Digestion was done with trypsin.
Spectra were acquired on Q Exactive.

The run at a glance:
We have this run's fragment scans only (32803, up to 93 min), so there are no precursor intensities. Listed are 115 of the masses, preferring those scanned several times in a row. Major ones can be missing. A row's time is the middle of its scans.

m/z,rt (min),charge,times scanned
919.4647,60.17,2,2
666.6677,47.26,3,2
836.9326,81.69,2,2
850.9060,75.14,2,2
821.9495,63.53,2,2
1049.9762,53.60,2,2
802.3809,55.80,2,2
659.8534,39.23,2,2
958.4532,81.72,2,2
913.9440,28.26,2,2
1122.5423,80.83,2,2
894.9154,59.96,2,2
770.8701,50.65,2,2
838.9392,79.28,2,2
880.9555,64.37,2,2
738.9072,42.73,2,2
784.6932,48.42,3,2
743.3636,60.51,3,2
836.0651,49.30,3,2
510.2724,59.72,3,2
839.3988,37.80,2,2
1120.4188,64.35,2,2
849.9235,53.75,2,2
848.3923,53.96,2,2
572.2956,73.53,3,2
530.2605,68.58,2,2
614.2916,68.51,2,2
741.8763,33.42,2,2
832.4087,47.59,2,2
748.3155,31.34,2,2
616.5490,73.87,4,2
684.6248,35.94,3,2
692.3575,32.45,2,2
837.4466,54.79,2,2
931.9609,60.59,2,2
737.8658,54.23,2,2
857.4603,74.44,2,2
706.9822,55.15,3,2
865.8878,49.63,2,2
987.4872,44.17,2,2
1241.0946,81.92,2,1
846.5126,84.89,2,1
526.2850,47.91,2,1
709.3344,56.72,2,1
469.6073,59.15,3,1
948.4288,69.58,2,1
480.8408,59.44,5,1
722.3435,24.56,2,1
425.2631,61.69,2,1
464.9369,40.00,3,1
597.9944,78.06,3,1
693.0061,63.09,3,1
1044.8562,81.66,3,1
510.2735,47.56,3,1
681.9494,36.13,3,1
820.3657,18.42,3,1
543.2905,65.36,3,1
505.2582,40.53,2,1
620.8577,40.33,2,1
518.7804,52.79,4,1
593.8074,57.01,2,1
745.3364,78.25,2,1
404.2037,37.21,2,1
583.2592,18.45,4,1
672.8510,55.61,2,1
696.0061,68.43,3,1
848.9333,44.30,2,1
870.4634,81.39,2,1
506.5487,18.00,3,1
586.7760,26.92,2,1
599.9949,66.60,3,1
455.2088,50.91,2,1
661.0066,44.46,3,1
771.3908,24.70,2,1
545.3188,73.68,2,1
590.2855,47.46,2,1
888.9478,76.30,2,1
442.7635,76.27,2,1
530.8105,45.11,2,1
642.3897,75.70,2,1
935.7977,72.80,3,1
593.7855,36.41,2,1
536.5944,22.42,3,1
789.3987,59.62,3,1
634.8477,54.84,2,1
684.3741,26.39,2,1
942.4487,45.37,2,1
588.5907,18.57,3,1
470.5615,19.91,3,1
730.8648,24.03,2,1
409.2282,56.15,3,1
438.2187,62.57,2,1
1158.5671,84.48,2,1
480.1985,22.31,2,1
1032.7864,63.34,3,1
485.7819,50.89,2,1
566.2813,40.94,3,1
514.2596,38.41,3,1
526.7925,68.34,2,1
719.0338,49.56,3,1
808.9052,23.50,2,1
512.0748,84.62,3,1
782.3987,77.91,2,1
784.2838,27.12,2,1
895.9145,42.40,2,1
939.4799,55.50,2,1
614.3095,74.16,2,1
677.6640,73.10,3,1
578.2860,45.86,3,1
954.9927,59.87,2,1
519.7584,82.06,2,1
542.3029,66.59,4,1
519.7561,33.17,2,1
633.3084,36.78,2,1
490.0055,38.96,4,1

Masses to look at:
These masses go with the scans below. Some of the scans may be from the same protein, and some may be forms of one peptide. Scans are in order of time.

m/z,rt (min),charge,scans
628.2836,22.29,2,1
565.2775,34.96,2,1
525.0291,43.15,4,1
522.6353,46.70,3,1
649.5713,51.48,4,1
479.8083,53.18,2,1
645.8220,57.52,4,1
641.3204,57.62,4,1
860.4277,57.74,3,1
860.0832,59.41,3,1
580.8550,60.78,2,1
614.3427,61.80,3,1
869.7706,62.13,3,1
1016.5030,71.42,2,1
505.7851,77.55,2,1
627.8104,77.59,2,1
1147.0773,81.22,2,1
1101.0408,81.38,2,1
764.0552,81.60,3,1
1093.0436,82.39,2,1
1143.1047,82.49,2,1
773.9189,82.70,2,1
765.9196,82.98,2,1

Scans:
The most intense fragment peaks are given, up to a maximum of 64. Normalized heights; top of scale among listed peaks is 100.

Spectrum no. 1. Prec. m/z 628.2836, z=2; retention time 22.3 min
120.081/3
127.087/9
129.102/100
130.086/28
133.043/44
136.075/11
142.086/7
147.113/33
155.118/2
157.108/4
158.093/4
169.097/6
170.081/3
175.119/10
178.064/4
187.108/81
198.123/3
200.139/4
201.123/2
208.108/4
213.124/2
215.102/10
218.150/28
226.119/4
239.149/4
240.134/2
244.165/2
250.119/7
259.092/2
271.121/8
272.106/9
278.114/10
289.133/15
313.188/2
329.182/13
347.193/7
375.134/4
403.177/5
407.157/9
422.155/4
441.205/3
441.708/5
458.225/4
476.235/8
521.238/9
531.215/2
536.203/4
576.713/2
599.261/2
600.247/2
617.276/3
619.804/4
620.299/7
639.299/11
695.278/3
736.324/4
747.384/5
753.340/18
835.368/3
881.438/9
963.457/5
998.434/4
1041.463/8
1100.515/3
Top candidate: DVC(+57.02)KNYEEAK
ID confidence: 99%
What each peak is:
120.081/3 = unknown
127.087/9 = unknown
129.102/100 = y1-H2O
130.086/28 = y1-NH3
133.043/44 = immonium C(cam)
136.075/11 = immonium Y
142.086/7 = unknown
147.113/33 = y1
155.118/2 = unknown
157.108/4 = unknown
158.093/4 = unknown
169.097/6 = unknown
170.081/3 = unknown
175.119/10 = unknown
178.064/4 = unknown
187.108/81 = a2
198.123/3 = unknown
200.139/4 = y2-H2O
201.123/2 = y2-NH3
208.108/4 = unknown
213.124/2 = unknown
215.102/10 = b2
218.150/28 = y2
226.119/4 = unknown
239.149/4 = unknown
240.134/2 = unknown
244.165/2 = unknown
250.119/7 = int(NY-CO)
259.092/2 = int(EE)
271.121/8 = unknown
272.106/9 = unknown
278.114/10 = int(NY)
289.133/15 = int(C(+57.02)K)
313.188/2 = unknown
329.182/13 = y3-H2O
347.193/7 = y3
375.134/4 = b3
403.177/5 = int(C(+57.02)KN)
407.157/9 = int(NYE)
422.155/4 = int(YEE)
441.205/3 = unknown
441.708/5 = unknown
458.225/4 = y4-H2O
476.235/8 = y4
521.238/9 = y8²⁺
531.215/2 = unknown
536.203/4 = int(NYEE)
576.713/2 = unknown
599.261/2 = b5-H2O
600.247/2 = b5-NH3
617.276/3 = b5
619.804/4 = unknown
620.299/7 = unknown
639.299/11 = y5
695.278/3 = unknown
736.324/4 = unknown
747.384/5 = unknown
753.340/18 = y6
835.368/3 = unknown
881.438/9 = y7
963.457/5 = unknown
998.434/4 = unknown
1041.463/8 = y8
1100.515/3 = unknown

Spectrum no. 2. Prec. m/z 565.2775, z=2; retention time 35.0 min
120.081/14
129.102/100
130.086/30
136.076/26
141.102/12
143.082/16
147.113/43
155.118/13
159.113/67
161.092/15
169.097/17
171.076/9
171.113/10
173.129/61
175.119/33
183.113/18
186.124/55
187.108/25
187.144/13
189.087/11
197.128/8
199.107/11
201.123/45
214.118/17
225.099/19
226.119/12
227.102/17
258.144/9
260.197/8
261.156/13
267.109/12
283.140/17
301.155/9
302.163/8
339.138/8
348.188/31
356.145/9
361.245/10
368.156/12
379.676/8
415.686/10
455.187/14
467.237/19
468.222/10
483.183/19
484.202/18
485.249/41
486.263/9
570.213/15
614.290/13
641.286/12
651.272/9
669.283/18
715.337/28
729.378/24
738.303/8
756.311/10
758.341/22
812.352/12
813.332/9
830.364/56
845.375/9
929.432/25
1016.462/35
Top candidate: ISVDTEHSNK
ID confidence: 99%
What each peak is:
120.081/14 = unknown
129.102/100 = y1-H2O
130.086/30 = y1-NH3
136.076/26 = unknown
141.102/12 = unknown
143.082/16 = unknown
147.113/43 = y1
155.118/13 = unknown
159.113/67 = unknown
161.092/15 = unknown
169.097/17 = unknown
171.076/9 = unknown
171.113/10 = unknown
173.129/61 = a2
175.119/33 = unknown
183.113/18 = b2-H2O
186.124/55 = unknown
187.108/25 = unknown
187.144/13 = unknown
189.087/11 = unknown
197.128/8 = unknown
199.107/11 = unknown
201.123/45 = b2
214.118/17 = unknown
225.099/19 = unknown
226.119/12 = unknown
227.102/17 = unknown
258.144/9 = unknown
260.197/8 = unknown
261.156/13 = y2
267.109/12 = unknown
283.140/17 = unknown
301.155/9 = unknown
302.163/8 = unknown
339.138/8 = unknown
348.188/31 = y3
356.145/9 = unknown
361.245/10 = unknown
368.156/12 = int(TEH)
379.676/8 = unknown
415.686/10 = y7²⁺
455.187/14 = int(TEHS)
467.237/19 = y4-H2O
468.222/10 = y4-NH3
483.183/19 = int(DTEH)
484.202/18 = unknown
485.249/41 = y4
486.263/9 = unknown
570.213/15 = unknown
614.290/13 = y5
641.286/12 = unknown
651.272/9 = unknown
669.283/18 = unknown
715.337/28 = y6
729.378/24 = unknown
738.303/8 = unknown
756.311/10 = unknown
758.341/22 = unknown
812.352/12 = y7-H2O
813.332/9 = y7-NH3
830.364/56 = y7
845.375/9 = unknown
929.432/25 = y8
1016.462/35 = y9

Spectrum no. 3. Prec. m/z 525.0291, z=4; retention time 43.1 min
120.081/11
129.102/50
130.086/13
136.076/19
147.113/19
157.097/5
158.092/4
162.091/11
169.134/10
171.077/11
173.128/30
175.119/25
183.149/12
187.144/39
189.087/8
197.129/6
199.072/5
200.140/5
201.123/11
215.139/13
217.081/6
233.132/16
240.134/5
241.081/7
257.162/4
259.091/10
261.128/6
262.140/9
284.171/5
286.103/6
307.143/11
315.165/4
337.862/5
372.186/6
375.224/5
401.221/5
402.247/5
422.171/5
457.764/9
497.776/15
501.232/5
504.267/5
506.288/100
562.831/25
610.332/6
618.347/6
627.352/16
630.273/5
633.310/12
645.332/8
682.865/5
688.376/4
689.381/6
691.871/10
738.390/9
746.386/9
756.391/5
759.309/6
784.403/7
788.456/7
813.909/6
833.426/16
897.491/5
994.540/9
Top candidate: TLKQDEEEIPIRNEQVR
ID confidence: 99%
What each peak is:
120.081/11 = unknown
129.102/50 = unknown
130.086/13 = unknown
136.076/19 = unknown
147.113/19 = unknown
157.097/5 = unknown
158.092/4 = y1-NH3
162.091/11 = unknown
169.134/10 = unknown
171.077/11 = unknown
173.128/30 = unknown
175.119/25 = y1
183.149/12 = unknown
187.144/39 = a2
189.087/8 = unknown
197.129/6 = b2-H2O
199.072/5 = unknown
200.140/5 = unknown
201.123/11 = unknown
215.139/13 = b2
217.081/6 = unknown
233.132/16 = unknown
240.134/5 = unknown
241.081/7 = int(EE-H2O)
257.162/4 = y2-NH3
259.091/10 = int(EE)
261.128/6 = unknown
262.140/9 = unknown
284.171/5 = unknown
286.103/6 = unknown
307.143/11 = unknown
315.165/4 = unknown
337.862/5 = y8³⁺
372.186/6 = int(KQD)
375.224/5 = unknown
401.221/5 = y6²⁺
402.247/5 = y3
422.171/5 = unknown
457.764/9 = y7²⁺
497.776/15 = y8-NH3²⁺
501.232/5 = int(KQDE)
504.267/5 = unknown
506.288/100 = y8²⁺
562.831/25 = y9²⁺
610.332/6 = int(PIRNE)
618.347/6 = y10-H2O²⁺
627.352/16 = y10²⁺
630.273/5 = unknown
633.310/12 = unknown
645.332/8 = y5
682.865/5 = y11-H2O²⁺
688.376/4 = unknown
689.381/6 = unknown
691.871/10 = y11²⁺
738.390/9 = int(PIRNEQ)
746.386/9 = unknown
756.391/5 = y12²⁺
759.309/6 = unknown
784.403/7 = y6-NH3
788.456/7 = unknown
813.909/6 = y13²⁺
833.426/16 = unknown
897.491/5 = y7-NH3
994.540/9 = y8-NH3

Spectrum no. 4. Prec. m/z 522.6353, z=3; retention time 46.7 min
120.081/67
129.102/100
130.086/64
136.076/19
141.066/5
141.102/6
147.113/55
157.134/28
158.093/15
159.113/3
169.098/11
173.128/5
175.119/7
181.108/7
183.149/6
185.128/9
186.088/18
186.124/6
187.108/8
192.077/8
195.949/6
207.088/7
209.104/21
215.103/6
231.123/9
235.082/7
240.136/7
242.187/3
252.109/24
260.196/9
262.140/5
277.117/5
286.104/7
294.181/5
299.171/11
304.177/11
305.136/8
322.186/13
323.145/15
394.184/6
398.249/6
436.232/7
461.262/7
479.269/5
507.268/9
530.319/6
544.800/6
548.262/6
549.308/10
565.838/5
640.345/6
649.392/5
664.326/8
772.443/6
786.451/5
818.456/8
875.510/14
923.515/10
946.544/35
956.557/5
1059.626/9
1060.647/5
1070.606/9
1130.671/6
Top candidate: TLRAHLPLDINFR
ID confidence: 50%
What each peak is:
120.081/67 = immonium F
129.102/100 = unknown
130.086/64 = unknown
136.076/19 = unknown
141.066/5 = unknown
141.102/6 = unknown
147.113/55 = unknown
157.134/28 = unknown
158.093/15 = y1-NH3
159.113/3 = unknown
169.098/11 = unknown
173.128/5 = unknown
175.119/7 = y1
181.108/7 = unknown
183.149/6 = unknown
185.128/9 = unknown
186.088/18 = unknown
186.124/6 = b3²⁺
187.108/8 = unknown
192.077/8 = unknown
195.949/6 = unknown
207.088/7 = unknown
209.104/21 = unknown
215.103/6 = unknown
231.123/9 = unknown
235.082/7 = unknown
240.136/7 = unknown
242.187/3 = unknown
252.109/24 = unknown
260.196/9 = unknown
262.140/5 = unknown
277.117/5 = unknown
286.104/7 = unknown
294.181/5 = unknown
299.171/11 = unknown
304.177/11 = y2-H2O
305.136/8 = unknown
322.186/13 = y2
323.145/15 = unknown
394.184/6 = unknown
398.249/6 = unknown
436.232/7 = y3
461.262/7 = unknown
479.269/5 = unknown
507.268/9 = unknown
530.319/6 = unknown
544.800/6 = unknown
548.262/6 = unknown
549.308/10 = y4
565.838/5 = b10²⁺
640.345/6 = unknown
649.392/5 = unknown
664.326/8 = unknown
772.443/6 = b7-NH3
786.451/5 = unknown
818.456/8 = unknown
875.510/14 = unknown
923.515/10 = unknown
946.544/35 = unknown
956.557/5 = unknown
1059.626/9 = unknown
1060.647/5 = unknown
1070.606/9 = unknown
1130.671/6 = b10

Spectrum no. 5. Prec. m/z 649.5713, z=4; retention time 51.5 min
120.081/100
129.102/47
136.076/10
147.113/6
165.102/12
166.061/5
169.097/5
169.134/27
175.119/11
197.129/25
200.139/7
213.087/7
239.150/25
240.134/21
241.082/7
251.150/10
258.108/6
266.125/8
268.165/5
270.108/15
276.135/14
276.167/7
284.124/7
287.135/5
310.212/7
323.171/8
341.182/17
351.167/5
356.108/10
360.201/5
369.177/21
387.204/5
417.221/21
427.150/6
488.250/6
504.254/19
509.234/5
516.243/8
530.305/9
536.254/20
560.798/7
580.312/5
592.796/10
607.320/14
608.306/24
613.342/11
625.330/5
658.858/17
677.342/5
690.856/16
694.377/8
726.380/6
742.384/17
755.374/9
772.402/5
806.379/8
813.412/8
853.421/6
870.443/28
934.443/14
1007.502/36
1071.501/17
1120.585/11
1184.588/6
Top candidate: QKPDGVFQEDAPVIHQEM(+15.99)IGGQR
ID confidence: 99%
What each peak is:
120.081/100 = b2-H2O²⁺
129.102/47 = unknown
136.076/10 = unknown
147.113/6 = unknown
165.102/12 = unknown
166.061/5 = unknown
169.097/5 = b3-NH3²⁺
169.134/27 = int(PV-CO)
175.119/11 = y1
197.129/25 = int(PV)
200.139/7 = unknown
213.087/7 = int(PD)
239.150/25 = b2-H2O
240.134/21 = b2-NH3
241.082/7 = unknown
251.150/10 = int(IH)
258.108/6 = int(QE)
266.125/8 = int(HQ)
268.165/5 = int(APV)
270.108/15 = int(PDG)
276.135/14 = int(FQ)
276.167/7 = unknown
284.124/7 = int(DAP)
287.135/5 = unknown
310.212/7 = int(PVI)
323.171/8 = unknown
341.182/17 = int(KPD)
351.167/5 = unknown
356.108/10 = unknown
360.201/5 = y3
369.177/21 = int(PDGV)
387.204/5 = unknown
417.221/21 = y4
427.150/6 = unknown
488.250/6 = unknown
504.254/19 = y9-CH4SO²⁺
509.234/5 = b5-NH3
516.243/8 = int(PDGVF)
530.305/9 = y5
536.254/20 = y9²⁺
560.798/7 = y10-CH4SO²⁺
580.312/5 = unknown
592.796/10 = y10²⁺
607.320/14 = b6-H2O
608.306/24 = b6-NH3
613.342/11 = y6-CH4SO
625.330/5 = b6
658.858/17 = y12-CH4SO²⁺
677.342/5 = y6
690.856/16 = y12²⁺
694.377/8 = y13-CH4SO²⁺
726.380/6 = y13²⁺
742.384/17 = y7-CH4SO
755.374/9 = b7-NH3
772.402/5 = b7
806.379/8 = y7
813.412/8 = unknown
853.421/6 = unknown
870.443/28 = y8-CH4SO
934.443/14 = y8
1007.502/36 = y9-CH4SO
1071.501/17 = y9
1120.585/11 = y10-CH4SO
1184.588/6 = y10

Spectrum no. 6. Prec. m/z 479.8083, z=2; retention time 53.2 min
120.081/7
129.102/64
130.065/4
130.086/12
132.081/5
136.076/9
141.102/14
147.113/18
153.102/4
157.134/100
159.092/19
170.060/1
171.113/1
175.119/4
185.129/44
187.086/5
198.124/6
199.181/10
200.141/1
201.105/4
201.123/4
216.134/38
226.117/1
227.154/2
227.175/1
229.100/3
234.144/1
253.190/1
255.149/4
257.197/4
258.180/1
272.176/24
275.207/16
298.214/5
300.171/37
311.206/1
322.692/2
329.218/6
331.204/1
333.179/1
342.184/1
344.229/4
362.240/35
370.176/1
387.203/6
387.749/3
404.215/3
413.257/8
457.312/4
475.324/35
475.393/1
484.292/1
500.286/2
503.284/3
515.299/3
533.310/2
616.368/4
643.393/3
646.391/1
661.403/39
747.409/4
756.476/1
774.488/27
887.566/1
Top candidate: ALLWLSKK
ID confidence: 99%
What each peak is:
120.081/7 = unknown
129.102/64 = y1-H2O
130.065/4 = unknown
130.086/12 = y1-NH3
132.081/5 = unknown
136.076/9 = unknown
141.102/14 = unknown
147.113/18 = y1
153.102/4 = unknown
157.134/100 = a2
159.092/19 = immonium W
170.060/1 = unknown
171.113/1 = unknown
175.119/4 = unknown
185.129/44 = b2
187.086/5 = unknown
198.124/6 = int(SK-H2O)
199.181/10 = int(LL-CO)
200.141/1 = unknown
201.105/4 = unknown
201.123/4 = int(LS)
216.134/38 = int(SK)
226.117/1 = unknown
227.154/2 = unknown
227.175/1 = int(LL)
229.100/3 = unknown
234.144/1 = unknown
253.190/1 = unknown
255.149/4 = unknown
257.197/4 = y2-H2O
258.180/1 = y2-NH3
272.176/24 = int(LW-CO)
275.207/16 = y2
298.214/5 = b3
300.171/37 = int(LW)
311.206/1 = int(LSK-H2O)
322.692/2 = y5-NH3²⁺
329.218/6 = int(LSK)
331.204/1 = y5²⁺
333.179/1 = unknown
342.184/1 = unknown
344.229/4 = y3-H2O
362.240/35 = y3
370.176/1 = unknown
387.203/6 = int(WLS)
387.749/3 = y6²⁺
404.215/3 = unknown
413.257/8 = int(LLW)
457.312/4 = y4-H2O
475.324/35 = y4
475.393/1 = unknown
484.292/1 = b4
500.286/2 = int(LWLS)
503.284/3 = unknown
515.299/3 = int(WLSK)
533.310/2 = unknown
616.368/4 = unknown
643.393/3 = y5-H2O
646.391/1 = unknown
661.403/39 = y5
747.409/4 = unknown
756.476/1 = y6-H2O
774.488/27 = y6
887.566/1 = y7

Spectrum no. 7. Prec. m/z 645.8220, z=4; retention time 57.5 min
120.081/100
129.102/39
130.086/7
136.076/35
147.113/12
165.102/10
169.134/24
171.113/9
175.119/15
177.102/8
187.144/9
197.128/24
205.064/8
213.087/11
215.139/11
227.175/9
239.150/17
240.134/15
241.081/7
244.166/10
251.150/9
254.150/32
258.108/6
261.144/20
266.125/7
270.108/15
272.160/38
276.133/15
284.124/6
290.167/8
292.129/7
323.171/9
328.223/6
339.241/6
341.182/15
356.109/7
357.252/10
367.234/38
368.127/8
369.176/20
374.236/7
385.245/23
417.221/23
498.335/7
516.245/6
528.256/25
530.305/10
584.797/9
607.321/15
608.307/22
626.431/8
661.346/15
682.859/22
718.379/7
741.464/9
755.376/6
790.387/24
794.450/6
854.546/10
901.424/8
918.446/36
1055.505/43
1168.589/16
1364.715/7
Top candidate: QKPDGVFQEDAPVIHQEMIGGQR picked at isotope +1
ID confidence: 90%
What each peak is:
120.081/100 = b2-H2O²⁺
129.102/39 = unknown
130.086/7 = unknown
136.076/35 = unknown
147.113/12 = unknown
165.102/10 = unknown
169.134/24 = int(PV-CO)
171.113/9 = int(IG)
175.119/15 = y1
177.102/8 = unknown
187.144/9 = unknown
197.128/24 = int(PV)
205.064/8 = unknown
213.087/11 = int(PD)
215.139/11 = unknown
227.175/9 = unknown
239.150/17 = b2-H2O
240.134/15 = b2-NH3
241.081/7 = unknown
244.166/10 = unknown
251.150/9 = int(IH)
254.150/32 = unknown
258.108/6 = int(QE)
261.144/20 = unknown
266.125/7 = int(HQ)
270.108/15 = int(PDG)
272.160/38 = unknown
276.133/15 = int(FQ)
284.124/6 = int(DAP)
290.167/8 = unknown
292.129/7 = unknown
323.171/9 = unknown
328.223/6 = unknown
339.241/6 = unknown
341.182/15 = int(KPD)
356.109/7 = unknown
357.252/10 = unknown
367.234/38 = unknown
368.127/8 = unknown
369.176/20 = int(PDGV)
374.236/7 = unknown
385.245/23 = unknown
417.221/23 = y4
498.335/7 = unknown
516.245/6 = int(PDGVF)
528.256/25 = y9²⁺
530.305/10 = y5
584.797/9 = y10²⁺
607.321/15 = b6-H2O
608.307/22 = b6-NH3
626.431/8 = unknown
661.346/15 = y6
682.859/22 = y12²⁺
718.379/7 = y13²⁺
741.464/9 = unknown
755.376/6 = b7-NH3
790.387/24 = y7
794.450/6 = unknown
854.546/10 = unknown
901.424/8 = y8-NH3
918.446/36 = y8
1055.505/43 = y9
1168.589/16 = y10
1364.715/7 = y12

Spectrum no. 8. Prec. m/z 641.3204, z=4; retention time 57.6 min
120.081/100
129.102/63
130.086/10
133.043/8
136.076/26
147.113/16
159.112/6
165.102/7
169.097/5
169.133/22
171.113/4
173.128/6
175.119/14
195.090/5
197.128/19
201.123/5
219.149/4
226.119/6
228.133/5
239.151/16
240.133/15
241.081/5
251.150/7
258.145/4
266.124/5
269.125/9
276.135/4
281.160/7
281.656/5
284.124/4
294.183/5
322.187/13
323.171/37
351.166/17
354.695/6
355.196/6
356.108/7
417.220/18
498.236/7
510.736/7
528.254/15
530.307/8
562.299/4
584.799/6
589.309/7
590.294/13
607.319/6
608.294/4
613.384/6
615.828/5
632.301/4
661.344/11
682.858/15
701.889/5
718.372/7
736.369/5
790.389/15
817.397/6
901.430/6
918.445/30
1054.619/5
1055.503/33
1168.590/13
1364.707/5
Against scan 5, this peptide measures about 33.00 Da lighter. The peaks in common include scan 5's y1, y4 and y5.
Top candidate: (-17.03)-QKPDGVFQEDAPVIHQEMIGGQR
ID confidence: 90%
What each peak is:
120.081/100 = immonium F
129.102/63 = unknown
130.086/10 = unknown
133.043/8 = unknown
136.076/26 = unknown
147.113/16 = unknown
159.112/6 = unknown
165.102/7 = unknown
169.097/5 = b3²⁺
169.133/22 = int(PV-CO)
171.113/4 = int(IG)
173.128/6 = unknown
175.119/14 = y1
195.090/5 = unknown
197.128/19 = int(PV)
201.123/5 = unknown
219.149/4 = unknown
226.119/6 = unknown
228.133/5 = int(IGG)
239.151/16 = unknown
240.133/15 = b2
241.081/5 = unknown
251.150/7 = int(IH)
258.145/4 = unknown
266.124/5 = int(HQ)
269.125/9 = unknown
276.135/4 = int(FQ)
281.160/7 = unknown
281.656/5 = unknown
284.124/4 = int(DAP)
294.183/5 = unknown
322.187/13 = unknown
323.171/37 = unknown
351.166/17 = unknown
354.695/6 = unknown
355.196/6 = unknown
356.108/7 = unknown
417.220/18 = y4
498.236/7 = unknown
510.736/7 = unknown
528.254/15 = y9²⁺
530.307/8 = y5
562.299/4 = unknown
584.799/6 = y10²⁺
589.309/7 = unknown
590.294/13 = b6-H2O
607.319/6 = unknown
608.294/4 = unknown
613.384/6 = unknown
615.828/5 = unknown
632.301/4 = unknown
661.344/11 = y6
682.858/15 = y12²⁺
701.889/5 = unknown
718.372/7 = y13²⁺
736.369/5 = unknown
790.389/15 = y7
817.397/6 = unknown
901.430/6 = unknown
918.445/30 = y8
1054.619/5 = unknown
1055.503/33 = y9
1168.590/13 = y10
1364.707/5 = y12

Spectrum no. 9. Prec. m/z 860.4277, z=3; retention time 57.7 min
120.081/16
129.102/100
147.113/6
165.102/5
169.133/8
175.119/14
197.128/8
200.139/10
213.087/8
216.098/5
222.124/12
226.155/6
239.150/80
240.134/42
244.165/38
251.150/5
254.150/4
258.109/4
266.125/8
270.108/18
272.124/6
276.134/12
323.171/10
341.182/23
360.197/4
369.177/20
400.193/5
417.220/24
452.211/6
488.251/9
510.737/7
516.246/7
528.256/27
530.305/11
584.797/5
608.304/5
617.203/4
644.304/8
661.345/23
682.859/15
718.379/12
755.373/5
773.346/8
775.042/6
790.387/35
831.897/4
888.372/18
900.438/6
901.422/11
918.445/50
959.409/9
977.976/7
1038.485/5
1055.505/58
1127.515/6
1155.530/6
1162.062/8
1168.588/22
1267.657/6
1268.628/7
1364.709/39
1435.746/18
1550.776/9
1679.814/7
Compared with scan 5, this peptide measures about 15.99 Da lighter. Recurring here: that scan's y1, y3, y4 and y5. Moved by the same mass, divided by the ion's charge: that scan's y6 to 661.345, y7 to 790.387, y8 to 918.445, y9 to 1055.505, y9²⁺ to 528.256.
Top candidate: QKPDGVFQEDAPVIHQEMIGGQR
ID confidence: 99%
What each peak is:
120.081/16 = b2-H2O²⁺
129.102/100 = unknown
147.113/6 = unknown
165.102/5 = unknown
169.133/8 = int(PV-CO)
175.119/14 = y1
197.128/8 = int(PV)
200.139/10 = unknown
213.087/8 = int(PD)
216.098/5 = unknown
222.124/12 = unknown
226.155/6 = int(KP)
239.150/80 = b2-H2O
240.134/42 = b2-NH3
244.165/38 = unknown
251.150/5 = int(IH)
254.150/4 = unknown
258.109/4 = int(QE)
266.125/8 = int(HQ)
270.108/18 = int(PDG)
272.124/6 = int(DGV)
276.134/12 = int(FQ)
323.171/10 = unknown
341.182/23 = int(KPD)
360.197/4 = y3
369.177/20 = int(PDGV)
400.193/5 = y4-NH3
417.220/24 = y4
452.211/6 = b4-NH3
488.251/9 = unknown
510.737/7 = unknown
516.246/7 = int(PDGVF)
528.256/27 = y9²⁺
530.305/11 = y5
584.797/5 = y10²⁺
608.304/5 = b6-NH3
617.203/4 = unknown
644.304/8 = int(PDGVFQ)
661.345/23 = y6
682.859/15 = y12²⁺
718.379/12 = y13²⁺
755.373/5 = b7-NH3
773.346/8 = unknown
775.042/6 = y21³⁺
790.387/35 = y7
831.897/4 = y15-NH3²⁺
888.372/18 = unknown
900.438/6 = y8-H2O
901.422/11 = y8-NH3
918.445/50 = y8
959.409/9 = unknown
977.976/7 = y17²⁺
1038.485/5 = y9-NH3
1055.505/58 = y9
1127.515/6 = unknown
1155.530/6 = unknown
1162.062/8 = y21²⁺
1168.588/22 = y10
1267.657/6 = y11
1268.628/7 = unknown
1364.709/39 = y12
1435.746/18 = y13
1550.776/9 = y14
1679.814/7 = y15

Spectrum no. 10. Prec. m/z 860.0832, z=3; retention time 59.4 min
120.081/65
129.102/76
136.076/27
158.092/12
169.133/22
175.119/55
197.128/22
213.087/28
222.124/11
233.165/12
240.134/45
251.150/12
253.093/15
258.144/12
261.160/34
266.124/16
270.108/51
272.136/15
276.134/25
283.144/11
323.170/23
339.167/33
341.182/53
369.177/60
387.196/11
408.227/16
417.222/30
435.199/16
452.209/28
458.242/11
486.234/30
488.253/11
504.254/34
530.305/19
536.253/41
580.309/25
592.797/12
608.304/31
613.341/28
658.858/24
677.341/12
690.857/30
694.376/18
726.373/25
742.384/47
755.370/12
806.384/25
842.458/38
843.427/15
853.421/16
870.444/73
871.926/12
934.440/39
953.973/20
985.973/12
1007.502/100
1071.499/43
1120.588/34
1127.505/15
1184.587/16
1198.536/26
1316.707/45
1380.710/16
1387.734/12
Against scan 8, this peptide measures about 15.98 Da heavier. The peaks in common include scan 8's b2, y1, y4 and y5. Shifted by that mass, divided by the ion's charge: that scan's y8 to 934.440, y9 to 1071.499, y9²⁺ to 536.253, y10 to 1184.587, y10²⁺ to 592.797.
Top candidate: (-17.03)-QKPDGVFQEDAPVIHQEM(+15.99)IGGQR
ID confidence: 99%
What each peak is:
120.081/65 = immonium F
129.102/76 = unknown
136.076/27 = unknown
158.092/12 = y1-NH3
169.133/22 = unknown
175.119/55 = y1
197.128/22 = unknown
213.087/28 = unknown
222.124/11 = b2-H2O
233.165/12 = unknown
240.134/45 = b2
251.150/12 = unknown
253.093/15 = unknown
258.144/12 = unknown
261.160/34 = unknown
266.124/16 = unknown
270.108/51 = int(PDG)
272.136/15 = unknown
276.134/25 = unknown
283.144/11 = unknown
323.170/23 = unknown
339.167/33 = unknown
341.182/53 = int(KPD)
369.177/60 = int(PDGV)
387.196/11 = unknown
408.227/16 = unknown
417.222/30 = y4
435.199/16 = unknown
452.209/28 = b4
458.242/11 = unknown
486.234/30 = unknown
488.253/11 = unknown
504.254/34 = y9-CH4SO²⁺
530.305/19 = y5
536.253/41 = y9²⁺
580.309/25 = a6
592.797/12 = y10²⁺
608.304/31 = b6
613.341/28 = y6-CH4SO
658.858/24 = y12-CH4SO²⁺
677.341/12 = y6
690.857/30 = y12²⁺
694.376/18 = y13-CH4SO²⁺
726.373/25 = y13²⁺
742.384/47 = y7-CH4SO
755.370/12 = b7
806.384/25 = y7
842.458/38 = unknown
843.427/15 = unknown
853.421/16 = unknown
870.444/73 = y8-CH4SO
871.926/12 = unknown
934.440/39 = y8
953.973/20 = y17-CH4SO²⁺
985.973/12 = y17²⁺
1007.502/100 = y9-CH4SO
1071.499/43 = y9
1120.588/34 = y10-CH4SO
1127.505/15 = b10
1184.587/16 = y10
1198.536/26 = b11
1316.707/45 = y12-CH4SO
1380.710/16 = y12
1387.734/12 = unknown

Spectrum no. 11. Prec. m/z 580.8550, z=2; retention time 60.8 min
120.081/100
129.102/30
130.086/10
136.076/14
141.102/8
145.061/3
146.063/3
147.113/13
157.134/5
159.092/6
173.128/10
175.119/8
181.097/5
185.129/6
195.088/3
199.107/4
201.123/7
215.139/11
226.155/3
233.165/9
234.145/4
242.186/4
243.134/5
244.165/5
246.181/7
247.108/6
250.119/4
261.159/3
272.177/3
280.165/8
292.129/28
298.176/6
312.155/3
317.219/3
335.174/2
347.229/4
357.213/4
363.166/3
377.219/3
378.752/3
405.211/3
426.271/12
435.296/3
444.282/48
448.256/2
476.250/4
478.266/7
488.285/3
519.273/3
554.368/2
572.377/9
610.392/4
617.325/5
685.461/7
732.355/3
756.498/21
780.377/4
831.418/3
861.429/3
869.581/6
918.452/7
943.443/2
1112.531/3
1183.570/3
Top candidate: SGFIALKPTVK
ID confidence: 99%
What each peak is:
120.081/100 = immonium F
129.102/30 = y1-H2O
130.086/10 = y1-NH3
136.076/14 = unknown
141.102/8 = unknown
145.061/3 = b2
146.063/3 = unknown
147.113/13 = y1
157.134/5 = int(IA-CO)
159.092/6 = unknown
173.128/10 = int(TV-CO)
175.119/8 = unknown
181.097/5 = int(PT-H2O)
185.129/6 = int(IA)
195.088/3 = unknown
199.107/4 = int(PT)
201.123/7 = int(TV)
215.139/11 = unknown
226.155/3 = int(KP)
233.165/9 = int(FI-CO)
234.145/4 = unknown
242.186/4 = int(LK)
243.134/5 = unknown
244.165/5 = unknown
246.181/7 = y2
247.108/6 = unknown
250.119/4 = unknown
261.159/3 = int(FI)
272.177/3 = unknown
280.165/8 = int(PTV-H2O)
292.129/28 = b3
298.176/6 = int(PTV)
312.155/3 = unknown
317.219/3 = unknown
335.174/2 = unknown
347.229/4 = y3
357.213/4 = unknown
363.166/3 = unknown
377.219/3 = a4
378.752/3 = y7²⁺
405.211/3 = b4
426.271/12 = y4-H2O
435.296/3 = y8²⁺
444.282/48 = y4
448.256/2 = a5
476.250/4 = b5
478.266/7 = unknown
488.285/3 = unknown
519.273/3 = unknown
554.368/2 = y5-H2O
572.377/9 = y5
610.392/4 = unknown
617.325/5 = unknown
685.461/7 = y6
732.355/3 = unknown
756.498/21 = y7
780.377/4 = unknown
831.418/3 = unknown
861.429/3 = unknown
869.581/6 = y8
918.452/7 = unknown
943.443/2 = unknown
1112.531/3 = unknown
1183.570/3 = unknown

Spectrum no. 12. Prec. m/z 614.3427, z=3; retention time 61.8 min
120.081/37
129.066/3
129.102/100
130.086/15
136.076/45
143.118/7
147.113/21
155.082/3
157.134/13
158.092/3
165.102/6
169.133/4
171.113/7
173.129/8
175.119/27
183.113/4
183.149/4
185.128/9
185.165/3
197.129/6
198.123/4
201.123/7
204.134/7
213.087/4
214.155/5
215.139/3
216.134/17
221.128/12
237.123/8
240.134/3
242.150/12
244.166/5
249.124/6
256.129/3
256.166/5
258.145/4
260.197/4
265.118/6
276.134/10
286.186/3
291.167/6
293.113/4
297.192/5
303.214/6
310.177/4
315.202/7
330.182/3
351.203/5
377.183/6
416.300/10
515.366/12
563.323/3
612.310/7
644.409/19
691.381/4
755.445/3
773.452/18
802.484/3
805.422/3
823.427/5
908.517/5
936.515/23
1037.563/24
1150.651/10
Top candidate: SKVTFQLTYEEVLKR
ID confidence: 99%
What each peak is:
120.081/37 = immonium F
129.066/3 = unknown
129.102/100 = unknown
130.086/15 = unknown
136.076/45 = immonium Y
143.118/7 = unknown
147.113/21 = unknown
155.082/3 = unknown
157.134/13 = unknown
158.092/3 = y1-NH3
165.102/6 = unknown
169.133/4 = unknown
171.113/7 = unknown
173.129/8 = int(VT-CO)
175.119/27 = y1
183.113/4 = int(VT-H2O)
183.149/4 = unknown
185.128/9 = unknown
185.165/3 = unknown
197.129/6 = int(LT-H2O)
198.123/4 = b2-H2O
201.123/7 = int(VT)
204.134/7 = unknown
213.087/4 = unknown
214.155/5 = int(QL-CO)
215.139/3 = int(LT)
216.134/17 = b2
221.128/12 = int(TF-CO)
237.123/8 = int(TY-CO)
240.134/3 = unknown
242.150/12 = int(QL)
244.166/5 = unknown
249.124/6 = int(TF)
256.129/3 = unknown
256.166/5 = unknown
258.145/4 = unknown
260.197/4 = unknown
265.118/6 = int(TY)
276.134/10 = int(FQ)
286.186/3 = y2-NH3
291.167/6 = unknown
293.113/4 = int(YE)
297.192/5 = b3-H2O
303.214/6 = y2
310.177/4 = unknown
315.202/7 = b3
330.182/3 = unknown
351.203/5 = unknown
377.183/6 = int(TFQ)
416.300/10 = y3
515.366/12 = y4
563.323/3 = b5
612.310/7 = unknown
644.409/19 = y5
691.381/4 = b6
755.445/3 = y6-H2O
773.452/18 = y6
802.484/3 = unknown
805.422/3 = unknown
823.427/5 = unknown
908.517/5 = unknown
936.515/23 = y7
1037.563/24 = y8
1150.651/10 = y9

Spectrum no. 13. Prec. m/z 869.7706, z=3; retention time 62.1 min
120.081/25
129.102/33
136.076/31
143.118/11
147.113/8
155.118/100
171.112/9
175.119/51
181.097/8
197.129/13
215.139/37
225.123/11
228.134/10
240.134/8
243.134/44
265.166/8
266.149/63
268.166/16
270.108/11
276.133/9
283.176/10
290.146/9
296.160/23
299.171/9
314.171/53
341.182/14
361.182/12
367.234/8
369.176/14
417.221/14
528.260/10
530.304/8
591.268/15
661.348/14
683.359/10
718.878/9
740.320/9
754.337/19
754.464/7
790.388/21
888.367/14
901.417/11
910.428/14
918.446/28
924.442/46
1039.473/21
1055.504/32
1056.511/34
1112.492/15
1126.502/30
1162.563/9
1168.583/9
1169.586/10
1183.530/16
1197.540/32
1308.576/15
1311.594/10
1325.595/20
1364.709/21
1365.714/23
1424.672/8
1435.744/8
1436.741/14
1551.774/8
Top candidate: no reliable match

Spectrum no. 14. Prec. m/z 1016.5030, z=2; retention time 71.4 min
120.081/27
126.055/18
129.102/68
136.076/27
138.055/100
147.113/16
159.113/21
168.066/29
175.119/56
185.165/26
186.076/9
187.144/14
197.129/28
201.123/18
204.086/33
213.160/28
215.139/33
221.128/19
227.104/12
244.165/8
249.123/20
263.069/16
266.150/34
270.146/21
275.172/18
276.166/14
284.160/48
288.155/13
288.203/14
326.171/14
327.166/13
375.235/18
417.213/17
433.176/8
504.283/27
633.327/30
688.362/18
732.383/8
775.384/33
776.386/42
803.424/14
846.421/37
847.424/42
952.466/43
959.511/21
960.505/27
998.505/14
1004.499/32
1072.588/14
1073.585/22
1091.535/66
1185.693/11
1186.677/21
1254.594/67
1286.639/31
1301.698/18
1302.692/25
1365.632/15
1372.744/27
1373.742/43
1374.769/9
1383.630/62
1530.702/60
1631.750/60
Top candidate: LTSVTFEYSSNAVEEVTR
ID confidence: 90%
What each peak is:
120.081/27 = immonium F
126.055/18 = unknown
129.102/68 = unknown
136.076/27 = immonium Y
138.055/100 = unknown
147.113/16 = unknown
159.113/21 = unknown
168.066/29 = unknown
175.119/56 = y1
185.165/26 = unknown
186.076/9 = unknown
187.144/14 = a2
197.129/28 = b2-H2O
201.123/18 = unknown
204.086/33 = unknown
213.160/28 = unknown
215.139/33 = b2
221.128/19 = unknown
227.104/12 = unknown
244.165/8 = unknown
249.123/20 = unknown
263.069/16 = unknown
266.150/34 = unknown
270.146/21 = int(TSV-H2O)
275.172/18 = unknown
276.166/14 = y2
284.160/48 = b3-H2O
288.155/13 = int(TSV)
288.203/14 = unknown
326.171/14 = unknown
327.166/13 = unknown
375.235/18 = y3
417.213/17 = unknown
433.176/8 = unknown
504.283/27 = y4
633.327/30 = unknown
688.362/18 = unknown
732.383/8 = y6
775.384/33 = unknown
776.386/42 = unknown
803.424/14 = y7
846.421/37 = unknown
847.424/42 = unknown
952.466/43 = unknown
959.511/21 = unknown
960.505/27 = unknown
998.505/14 = unknown
1004.499/32 = y9
1072.588/14 = unknown
1073.585/22 = unknown
1091.535/66 = y10
1185.693/11 = unknown
1186.677/21 = unknown
1254.594/67 = y11
1286.639/31 = unknown
1301.698/18 = unknown
1302.692/25 = unknown
1365.632/15 = y12-H2O
1372.744/27 = unknown
1373.742/43 = unknown
1374.769/9 = unknown
1383.630/62 = y12
1530.702/60 = y13
1631.750/60 = y14

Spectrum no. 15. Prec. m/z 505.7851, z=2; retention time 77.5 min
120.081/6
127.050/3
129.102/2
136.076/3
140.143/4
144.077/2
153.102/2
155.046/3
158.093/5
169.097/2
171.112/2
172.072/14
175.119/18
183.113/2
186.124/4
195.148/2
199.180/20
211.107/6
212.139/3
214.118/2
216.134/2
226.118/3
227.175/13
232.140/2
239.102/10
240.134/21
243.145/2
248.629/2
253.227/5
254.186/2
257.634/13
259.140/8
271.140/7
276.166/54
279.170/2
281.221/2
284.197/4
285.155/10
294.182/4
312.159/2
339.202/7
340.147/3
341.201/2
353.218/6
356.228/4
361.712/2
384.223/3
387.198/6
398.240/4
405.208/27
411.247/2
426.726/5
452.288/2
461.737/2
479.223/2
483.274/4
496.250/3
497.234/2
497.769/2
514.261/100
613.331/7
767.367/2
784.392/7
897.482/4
Top candidate: none found

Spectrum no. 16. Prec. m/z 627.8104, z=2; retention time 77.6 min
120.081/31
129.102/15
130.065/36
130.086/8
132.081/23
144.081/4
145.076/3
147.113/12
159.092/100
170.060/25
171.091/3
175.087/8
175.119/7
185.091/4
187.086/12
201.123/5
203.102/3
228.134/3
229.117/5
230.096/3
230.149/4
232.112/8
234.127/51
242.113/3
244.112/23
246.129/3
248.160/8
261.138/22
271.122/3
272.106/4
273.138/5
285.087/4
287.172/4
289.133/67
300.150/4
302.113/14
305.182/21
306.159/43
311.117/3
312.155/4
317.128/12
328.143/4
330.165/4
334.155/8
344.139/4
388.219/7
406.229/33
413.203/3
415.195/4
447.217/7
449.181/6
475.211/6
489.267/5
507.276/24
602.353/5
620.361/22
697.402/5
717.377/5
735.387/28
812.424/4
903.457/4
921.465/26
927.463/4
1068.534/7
Top candidate: WFWDLTTGTK
ID confidence: 99%
What each peak is:
120.081/31 = immonium F
129.102/15 = y1-H2O
130.065/36 = unknown
130.086/8 = y1-NH3
132.081/23 = unknown
144.081/4 = unknown
145.076/3 = unknown
147.113/12 = y1
159.092/100 = immonium W
170.060/25 = unknown
171.091/3 = unknown
175.087/8 = unknown
175.119/7 = unknown
185.091/4 = int(TT-H2O)
187.086/12 = unknown
201.123/5 = int(DL-CO)
203.102/3 = int(TT)
228.134/3 = unknown
229.117/5 = int(DL)
230.096/3 = unknown
230.149/4 = y2-H2O
232.112/8 = unknown
234.127/51 = unknown
242.113/3 = unknown
244.112/23 = unknown
246.129/3 = unknown
248.160/8 = y2
261.138/22 = unknown
271.122/3 = unknown
272.106/4 = unknown
273.138/5 = unknown
285.087/4 = unknown
287.172/4 = y3-H2O
289.133/67 = unknown
300.150/4 = unknown
302.113/14 = int(WD)
305.182/21 = y3
306.159/43 = a2
311.117/3 = unknown
312.155/4 = int(DLT-H2O)
317.128/12 = unknown
328.143/4 = unknown
330.165/4 = int(DLT)
334.155/8 = b2
344.139/4 = unknown
388.219/7 = y4-H2O
406.229/33 = y4
413.203/3 = unknown
415.195/4 = int(WDL)
447.217/7 = unknown
449.181/6 = int(FWD)
475.211/6 = unknown
489.267/5 = y5-H2O
507.276/24 = y5
602.353/5 = y6-H2O
620.361/22 = y6
697.402/5 = unknown
717.377/5 = y7-H2O
735.387/28 = y7
812.424/4 = unknown
903.457/4 = y8-H2O
921.465/26 = y8
927.463/4 = unknown
1068.534/7 = y9

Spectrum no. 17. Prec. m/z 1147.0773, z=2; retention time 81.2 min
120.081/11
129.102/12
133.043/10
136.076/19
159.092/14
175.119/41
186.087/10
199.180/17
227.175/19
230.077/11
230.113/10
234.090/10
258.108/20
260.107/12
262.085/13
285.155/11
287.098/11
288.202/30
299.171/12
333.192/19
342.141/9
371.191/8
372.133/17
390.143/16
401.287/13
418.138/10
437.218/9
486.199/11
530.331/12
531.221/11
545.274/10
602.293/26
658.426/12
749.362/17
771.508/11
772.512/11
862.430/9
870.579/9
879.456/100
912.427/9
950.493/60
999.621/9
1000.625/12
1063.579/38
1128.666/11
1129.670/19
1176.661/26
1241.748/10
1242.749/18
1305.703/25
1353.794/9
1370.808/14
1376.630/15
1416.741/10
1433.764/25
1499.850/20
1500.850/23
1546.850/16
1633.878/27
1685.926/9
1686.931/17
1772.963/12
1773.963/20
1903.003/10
Top candidate: C(+57.02)TQESWEQ(+0.98)LEEVLKELIR picked at isotope +2
ID confidence: 70%
Next best: C(+57.02)TQESWEQLEEVLKELIR picked at isotope +3 (20%)
The 1 Da shift has two readings: isotope or deamidation.
What each peak is (best match):
120.081/11 = unknown
129.102/12 = unknown
133.043/10 = a1
136.076/19 = unknown
159.092/14 = immonium W
175.119/41 = y1
186.087/10 = unknown
199.180/17 = unknown
227.175/19 = unknown
230.077/11 = unknown
230.113/10 = unknown
234.090/10 = a2
258.108/20 = unknown
260.107/12 = unknown
262.085/13 = b2
285.155/11 = unknown
287.098/11 = unknown
288.202/30 = y2
299.171/12 = unknown
333.192/19 = unknown
342.141/9 = unknown
371.191/8 = unknown
372.133/17 = b3-H2O
390.143/16 = b3
401.287/13 = y3
418.138/10 = unknown
437.218/9 = unknown
486.199/11 = unknown
530.331/12 = y4
531.221/11 = int(QESW)
545.274/10 = unknown
602.293/26 = unknown
658.426/12 = y5
749.362/17 = unknown
771.508/11 = y6
772.512/11 = y6 isotope
862.430/9 = unknown
870.579/9 = y7
879.456/100 = unknown
912.427/9 = unknown
950.493/60 = unknown
999.621/9 = y8
1000.625/12 = y8 isotope
1063.579/38 = unknown
1128.666/11 = y9
1129.670/19 = y9 isotope
1176.661/26 = unknown
1241.748/10 = y10
1242.749/18 = y10 isotope
1305.703/25 = unknown
1353.794/9 = unknown
1370.808/14 = y11
1376.630/15 = unknown
1416.741/10 = unknown
1433.764/25 = unknown
1499.850/20 = y12
1500.850/23 = y12 isotope
1546.850/16 = unknown
1633.878/27 = unknown
1685.926/9 = y13
1686.931/17 = y13 isotope
1772.963/12 = y14
1773.963/20 = y14 isotope
1903.003/10 = unknown

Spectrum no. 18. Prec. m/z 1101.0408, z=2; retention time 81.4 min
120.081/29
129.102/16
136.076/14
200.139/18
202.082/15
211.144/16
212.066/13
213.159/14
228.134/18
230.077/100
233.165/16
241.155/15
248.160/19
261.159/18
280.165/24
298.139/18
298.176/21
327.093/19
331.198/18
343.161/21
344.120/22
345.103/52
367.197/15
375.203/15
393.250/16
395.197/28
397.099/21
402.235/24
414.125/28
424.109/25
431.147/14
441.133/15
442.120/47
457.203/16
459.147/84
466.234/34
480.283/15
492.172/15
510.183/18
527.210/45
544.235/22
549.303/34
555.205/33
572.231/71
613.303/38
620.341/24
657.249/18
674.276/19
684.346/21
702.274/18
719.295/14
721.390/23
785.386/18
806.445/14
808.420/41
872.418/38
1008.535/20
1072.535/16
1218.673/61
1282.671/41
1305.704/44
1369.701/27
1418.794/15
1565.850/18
Top candidate: DNDNIFLSPLSISTAFAM(+15.99)TK
ID confidence: 99%
What each peak is:
120.081/29 = immonium F
129.102/16 = y1-H2O
136.076/14 = unknown
200.139/18 = int(NI-CO)
202.082/15 = a2
211.144/16 = int(PL)
212.066/13 = b2-H2O
213.159/14 = unknown
228.134/18 = int(NI)
230.077/100 = b2
233.165/16 = int(IF-CO)
241.155/15 = unknown
248.160/19 = y2
261.159/18 = int(IF)
280.165/24 = int(LSP-H2O)
298.139/18 = unknown
298.176/21 = int(LSP)
327.093/19 = b3-H2O
331.198/18 = y3-CH4SO
343.161/21 = int(DNI)
344.120/22 = int(NDN)
345.103/52 = b3
367.197/15 = unknown
375.203/15 = int(NIF)
393.250/16 = unknown
395.197/28 = y3
397.099/21 = unknown
402.235/24 = y4-CH4SO
414.125/28 = unknown
424.109/25 = unknown
431.147/14 = unknown
441.133/15 = b4-H2O
442.120/47 = b4-NH3
457.203/16 = int(NDNI)
459.147/84 = b4
466.234/34 = y4
480.283/15 = unknown
492.172/15 = unknown
510.183/18 = unknown
527.210/45 = unknown
544.235/22 = a5
549.303/34 = y5-CH4SO
555.205/33 = b5-NH3
572.231/71 = b5
613.303/38 = y5
620.341/24 = y6-CH4SO
657.249/18 = unknown
674.276/19 = unknown
684.346/21 = unknown
702.274/18 = b6-NH3
719.295/14 = b6
721.390/23 = y7-CH4SO
785.386/18 = y7
806.445/14 = unknown
808.420/41 = y8-CH4SO
872.418/38 = y8
1008.535/20 = y10-CH4SO
1072.535/16 = y10
1218.673/61 = y12-CH4SO
1282.671/41 = y12
1305.704/44 = y13-CH4SO
1369.701/27 = y13
1418.794/15 = y14-CH4SO
1565.850/18 = y15-CH4SO

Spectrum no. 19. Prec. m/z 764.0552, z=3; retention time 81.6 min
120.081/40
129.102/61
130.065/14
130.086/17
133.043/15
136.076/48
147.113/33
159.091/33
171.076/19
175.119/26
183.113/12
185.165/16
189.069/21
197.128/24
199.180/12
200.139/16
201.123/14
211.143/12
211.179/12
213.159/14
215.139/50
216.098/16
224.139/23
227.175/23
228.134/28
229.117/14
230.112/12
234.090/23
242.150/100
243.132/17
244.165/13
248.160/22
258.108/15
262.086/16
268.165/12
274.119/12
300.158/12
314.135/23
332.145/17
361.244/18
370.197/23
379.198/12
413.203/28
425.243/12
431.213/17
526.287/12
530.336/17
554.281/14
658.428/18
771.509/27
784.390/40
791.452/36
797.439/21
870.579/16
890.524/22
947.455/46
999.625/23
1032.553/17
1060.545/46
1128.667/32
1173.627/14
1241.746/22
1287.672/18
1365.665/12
Top candidate: C(+57.02)TQESWEQLEEVLKELIR
ID confidence: 90%
What each peak is:
120.081/40 = unknown
129.102/61 = unknown
130.065/14 = unknown
130.086/17 = unknown
133.043/15 = a1
136.076/48 = unknown
147.113/33 = unknown
159.091/33 = immonium W
171.076/19 = unknown
175.119/26 = y1
183.113/12 = unknown
185.165/16 = unknown
189.069/21 = unknown
197.128/24 = unknown
199.180/12 = unknown
200.139/16 = unknown
201.123/14 = unknown
211.143/12 = unknown
211.179/12 = unknown
213.159/14 = unknown
215.139/50 = unknown
216.098/16 = unknown
224.139/23 = unknown
227.175/23 = unknown
228.134/28 = unknown
229.117/14 = unknown
230.112/12 = unknown
234.090/23 = a2
242.150/100 = unknown
243.132/17 = unknown
244.165/13 = unknown
248.160/22 = unknown
258.108/15 = unknown
262.086/16 = b2
268.165/12 = unknown
274.119/12 = unknown
300.158/12 = unknown
314.135/23 = unknown
332.145/17 = unknown
361.244/18 = unknown
370.197/23 = unknown
379.198/12 = unknown
413.203/28 = unknown
425.243/12 = unknown
431.213/17 = unknown
526.287/12 = unknown
530.336/17 = y4
554.281/14 = unknown
658.428/18 = y5
771.509/27 = y6
784.390/40 = unknown
791.452/36 = unknown
797.439/21 = unknown
870.579/16 = y7
890.524/22 = unknown
947.455/46 = unknown
999.625/23 = y8
1032.553/17 = unknown
1060.545/46 = unknown
1128.667/32 = y9
1173.627/14 = unknown
1241.746/22 = y10
1287.672/18 = unknown
1365.665/12 = unknown

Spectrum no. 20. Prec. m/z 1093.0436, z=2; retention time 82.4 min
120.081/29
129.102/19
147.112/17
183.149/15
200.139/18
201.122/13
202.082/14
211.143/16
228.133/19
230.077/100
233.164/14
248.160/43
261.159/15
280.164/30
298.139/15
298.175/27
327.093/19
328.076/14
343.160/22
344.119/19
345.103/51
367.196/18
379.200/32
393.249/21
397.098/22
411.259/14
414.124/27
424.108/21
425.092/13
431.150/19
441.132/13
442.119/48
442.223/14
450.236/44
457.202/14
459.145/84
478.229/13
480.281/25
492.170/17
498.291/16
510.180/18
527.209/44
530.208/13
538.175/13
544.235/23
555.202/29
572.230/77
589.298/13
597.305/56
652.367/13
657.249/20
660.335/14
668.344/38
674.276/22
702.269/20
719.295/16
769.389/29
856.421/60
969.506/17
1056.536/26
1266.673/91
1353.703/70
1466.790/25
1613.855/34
Relative to scan 18, this peptide measures about 15.99 Da lighter. The peaks in common include scan 18's b2, b3, b4, b5, b6 and y2. Moved by the same mass: scan 18's y3 to 379.200, y4 to 450.236, y5 to 597.305, y7 to 769.389, y8 to 856.421.
Top candidate: DNDNIFLSPLSISTAFAMTK
ID confidence: 99%
What each peak is:
120.081/29 = immonium F
129.102/19 = y1-H2O
147.112/17 = y1
183.149/15 = int(PL-CO)
200.139/18 = int(NI-CO)
201.122/13 = int(LS)
202.082/14 = a2
211.143/16 = int(PL)
228.133/19 = int(NI)
230.077/100 = b2
233.164/14 = int(IF-CO)
248.160/43 = y2
261.159/15 = int(IF)
280.164/30 = int(LSP-H2O)
298.139/15 = unknown
298.175/27 = int(LSP)
327.093/19 = b3-H2O
328.076/14 = b3-NH3
343.160/22 = int(DNI)
344.119/19 = int(NDN)
345.103/51 = b3
367.196/18 = unknown
379.200/32 = y3
393.249/21 = unknown
397.098/22 = unknown
411.259/14 = int(LSPL)
414.124/27 = unknown
424.108/21 = unknown
425.092/13 = unknown
431.150/19 = a4
441.132/13 = b4-H2O
442.119/48 = b4-NH3
442.223/14 = unknown
450.236/44 = y4
457.202/14 = int(NDNI)
459.145/84 = b4
478.229/13 = unknown
480.281/25 = unknown
492.170/17 = unknown
498.291/16 = int(PLSIS)
510.180/18 = unknown
527.209/44 = unknown
530.208/13 = unknown
538.175/13 = unknown
544.235/23 = a5
555.202/29 = b5-NH3
572.230/77 = b5
589.298/13 = unknown
597.305/56 = y5
652.367/13 = unknown
657.249/20 = unknown
660.335/14 = unknown
668.344/38 = y6
674.276/22 = unknown
702.269/20 = b6-NH3
719.295/16 = b6
769.389/29 = y7
856.421/60 = y8
969.506/17 = y9
1056.536/26 = y10
1266.673/91 = y12
1353.703/70 = y13
1466.790/25 = y14
1613.855/34 = y15

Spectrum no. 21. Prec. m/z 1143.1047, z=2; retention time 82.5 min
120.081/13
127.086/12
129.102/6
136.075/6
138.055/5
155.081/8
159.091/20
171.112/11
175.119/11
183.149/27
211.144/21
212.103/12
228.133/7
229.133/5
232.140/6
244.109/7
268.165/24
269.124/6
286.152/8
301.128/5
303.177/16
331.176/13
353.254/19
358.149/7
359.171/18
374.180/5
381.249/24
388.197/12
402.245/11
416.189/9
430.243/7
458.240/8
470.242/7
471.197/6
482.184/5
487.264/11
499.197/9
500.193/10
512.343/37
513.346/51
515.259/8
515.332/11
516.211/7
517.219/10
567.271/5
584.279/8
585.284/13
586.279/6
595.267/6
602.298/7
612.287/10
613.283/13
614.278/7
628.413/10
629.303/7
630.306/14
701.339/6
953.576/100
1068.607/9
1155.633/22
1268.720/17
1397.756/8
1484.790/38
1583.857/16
Top candidate: VWGPGGFVSELSDPVELLVAGR picked at isotope +1
ID confidence: 99%
What each peak is:
120.081/13 = immonium F
127.086/12 = unknown
129.102/6 = unknown
136.075/6 = unknown
138.055/5 = unknown
155.081/8 = unknown
159.091/20 = immonium W
171.112/11 = unknown
175.119/11 = y1
183.149/27 = unknown
211.144/21 = unknown
212.103/12 = int(GPG)
228.133/7 = int(VAG)
229.133/5 = unknown
232.140/6 = y2
244.109/7 = unknown
268.165/24 = unknown
269.124/6 = int(GPGG)
286.152/8 = b2
301.128/5 = unknown
303.177/16 = y3
331.176/13 = unknown
353.254/19 = unknown
358.149/7 = unknown
359.171/18 = int(PGGF)
374.180/5 = unknown
381.249/24 = unknown
388.197/12 = unknown
402.245/11 = y4
416.189/9 = unknown
430.243/7 = unknown
458.240/8 = int(PGGFV)
470.242/7 = unknown
471.197/6 = unknown
482.184/5 = unknown
487.264/11 = unknown
499.197/9 = unknown
500.193/10 = unknown
512.343/37 = unknown
513.346/51 = unknown
515.259/8 = unknown
515.332/11 = y5
516.211/7 = unknown
517.219/10 = unknown
567.271/5 = unknown
584.279/8 = unknown
585.284/13 = unknown
586.279/6 = unknown
595.267/6 = unknown
602.298/7 = unknown
612.287/10 = unknown
613.283/13 = unknown
614.278/7 = unknown
628.413/10 = y6
629.303/7 = unknown
630.306/14 = unknown
701.339/6 = b7
953.576/100 = y9
1068.607/9 = y10
1155.633/22 = y11
1268.720/17 = y12
1397.756/8 = y13
1484.790/38 = y14
1583.857/16 = y15

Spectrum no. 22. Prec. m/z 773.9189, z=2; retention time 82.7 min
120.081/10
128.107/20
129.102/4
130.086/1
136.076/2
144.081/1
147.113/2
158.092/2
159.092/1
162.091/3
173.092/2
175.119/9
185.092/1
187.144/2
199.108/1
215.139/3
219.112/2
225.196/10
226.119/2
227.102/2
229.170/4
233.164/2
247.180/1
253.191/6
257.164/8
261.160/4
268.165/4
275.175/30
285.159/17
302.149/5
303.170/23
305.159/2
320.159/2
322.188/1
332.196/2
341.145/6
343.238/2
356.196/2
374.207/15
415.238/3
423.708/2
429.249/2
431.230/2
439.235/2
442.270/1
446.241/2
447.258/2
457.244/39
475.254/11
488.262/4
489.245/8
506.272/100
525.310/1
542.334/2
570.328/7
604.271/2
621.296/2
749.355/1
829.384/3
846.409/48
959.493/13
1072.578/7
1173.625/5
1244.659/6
Top candidate: (+42.01)-LFATLLPQDPSFR
ID confidence: 90%
What each peak is:
120.081/10 = immonium F
128.107/20 = a1
129.102/4 = unknown
130.086/1 = unknown
136.076/2 = unknown
144.081/1 = unknown
147.113/2 = unknown
158.092/2 = y1-NH3
159.092/1 = unknown
162.091/3 = unknown
173.092/2 = int(AT)
175.119/9 = y1
185.092/1 = int(PS)
187.144/2 = int(TL-CO)
199.108/1 = unknown
215.139/3 = int(TL)
219.112/2 = int(FA)
225.196/10 = unknown
226.119/2 = int(PQ)
227.102/2 = unknown
229.170/4 = unknown
233.164/2 = unknown
247.180/1 = unknown
253.191/6 = unknown
257.164/8 = unknown
261.160/4 = unknown
268.165/4 = unknown
275.175/30 = a2
285.159/17 = b2-H2O
302.149/5 = int(FAT-H2O)
303.170/23 = b2
305.159/2 = y2-NH3
320.159/2 = int(FAT)
322.188/1 = y2
332.196/2 = unknown
341.145/6 = int(PQD)
343.238/2 = unknown
356.196/2 = b3-H2O
374.207/15 = b3
415.238/3 = unknown
423.708/2 = y7²⁺
429.249/2 = unknown
431.230/2 = unknown
439.235/2 = unknown
442.270/1 = unknown
446.241/2 = unknown
447.258/2 = a4
457.244/39 = b4-H2O
475.254/11 = b4
488.262/4 = y4-H2O
489.245/8 = y4-NH3
506.272/100 = y4
525.310/1 = unknown
542.334/2 = unknown
570.328/7 = b5-H2O
604.271/2 = y5-NH3
621.296/2 = y5
749.355/1 = y6
829.384/3 = y7-NH3
846.409/48 = y7
959.493/13 = y8
1072.578/7 = y9
1173.625/5 = y10
1244.659/6 = y11

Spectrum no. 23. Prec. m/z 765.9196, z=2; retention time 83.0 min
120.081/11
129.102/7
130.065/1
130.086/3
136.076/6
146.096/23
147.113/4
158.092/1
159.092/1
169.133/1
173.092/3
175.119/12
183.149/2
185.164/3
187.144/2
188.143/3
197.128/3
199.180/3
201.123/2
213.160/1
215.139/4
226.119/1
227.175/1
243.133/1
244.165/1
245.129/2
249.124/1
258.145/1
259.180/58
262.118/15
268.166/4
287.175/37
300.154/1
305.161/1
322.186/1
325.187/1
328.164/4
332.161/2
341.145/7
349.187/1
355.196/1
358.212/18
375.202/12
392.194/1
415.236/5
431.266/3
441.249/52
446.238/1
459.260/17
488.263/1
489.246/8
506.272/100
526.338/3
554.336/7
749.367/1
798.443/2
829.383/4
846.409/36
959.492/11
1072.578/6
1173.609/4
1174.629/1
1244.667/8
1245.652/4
Relative to scan 22, the neutral mass is about 16.00 Da lighter. The peaks in common include scan 22's y1, y2, y4, y7, y8, y9 and y11. Shifted by that mass: scan 22's b2 to 287.175, b3 to 358.212, b4 to 459.260.
Top candidate: (+26.02)-LFATLLPQDPSFR
ID confidence: 90%
What each peak is:
120.081/11 = immonium F
129.102/7 = unknown
130.065/1 = unknown
130.086/3 = unknown
136.076/6 = unknown
146.096/23 = unknown
147.113/4 = unknown
158.092/1 = y1-NH3
159.092/1 = unknown
169.133/1 = unknown
173.092/3 = int(AT)
175.119/12 = y1
183.149/2 = unknown
185.164/3 = unknown
187.144/2 = int(TL-CO)
188.143/3 = unknown
197.128/3 = int(TL-H2O)
199.180/3 = int(LL-CO)
201.123/2 = unknown
213.160/1 = unknown
215.139/4 = int(TL)
226.119/1 = int(PQ)
227.175/1 = int(LL)
243.133/1 = unknown
244.165/1 = unknown
245.129/2 = unknown
249.124/1 = unknown
258.145/1 = unknown
259.180/58 = a2
262.118/15 = unknown
268.166/4 = unknown
287.175/37 = b2
300.154/1 = unknown
305.161/1 = y2-NH3
322.186/1 = y2
325.187/1 = unknown
328.164/4 = unknown
332.161/2 = int(PSF)
341.145/7 = int(PQD)
349.187/1 = unknown
355.196/1 = unknown
358.212/18 = b3
375.202/12 = unknown
392.194/1 = y3-NH3
415.236/5 = unknown
431.266/3 = a4
441.249/52 = b4-H2O
446.238/1 = unknown
459.260/17 = b4
488.263/1 = y4-H2O
489.246/8 = y4-NH3
506.272/100 = y4
526.338/3 = unknown
554.336/7 = b5-H2O
749.367/1 = unknown
798.443/2 = unknown
829.383/4 = y7-NH3
846.409/36 = y7
959.492/11 = y8
1072.578/6 = y9
1173.609/4 = unknown
1174.629/1 = unknown
1244.667/8 = y11
1245.652/4 = unknown

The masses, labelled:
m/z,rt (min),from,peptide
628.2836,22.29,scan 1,DVC(+57.02)KNYEEAK
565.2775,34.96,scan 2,ISVDTEHSNK
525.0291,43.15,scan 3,TLKQDEEEIPIRNEQVR
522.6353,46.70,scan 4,TLRAHLPLDINFR (uncertain)
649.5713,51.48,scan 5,QKPDGVFQEDAPVIHQEM(+15.99)IGGQR
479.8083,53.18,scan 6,ALLWLSKK
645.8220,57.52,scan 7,QKPDGVFQEDAPVIHQEMIGGQR picked at isotope +1
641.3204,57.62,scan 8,(-17.03)-QKPDGVFQEDAPVIHQEMIGGQR
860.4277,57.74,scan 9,QKPDGVFQEDAPVIHQEMIGGQR
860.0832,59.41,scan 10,(-17.03)-QKPDGVFQEDAPVIHQEM(+15.99)IGGQR
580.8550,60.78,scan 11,SGFIALKPTVK
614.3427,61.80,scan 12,SKVTFQLTYEEVLKR
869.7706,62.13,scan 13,unassigned
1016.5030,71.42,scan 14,LTSVTFEYSSNAVEEVTR
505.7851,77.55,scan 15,unassigned
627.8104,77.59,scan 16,WFWDLTTGTK
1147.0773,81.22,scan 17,C(+57.02)TQESWEQ(+0.98)LEEVLKELIR picked at isotope +2 (uncertain)
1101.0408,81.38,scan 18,DNDNIFLSPLSISTAFAM(+15.99)TK
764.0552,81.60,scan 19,C(+57.02)TQESWEQLEEVLKELIR
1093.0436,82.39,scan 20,DNDNIFLSPLSISTAFAMTK
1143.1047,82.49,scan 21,VWGPGGFVSELSDPVELLVAGR picked at isotope +1
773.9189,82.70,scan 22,(+42.01)-LFATLLPQDPSFR
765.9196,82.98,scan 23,(+26.02)-LFATLLPQDPSFR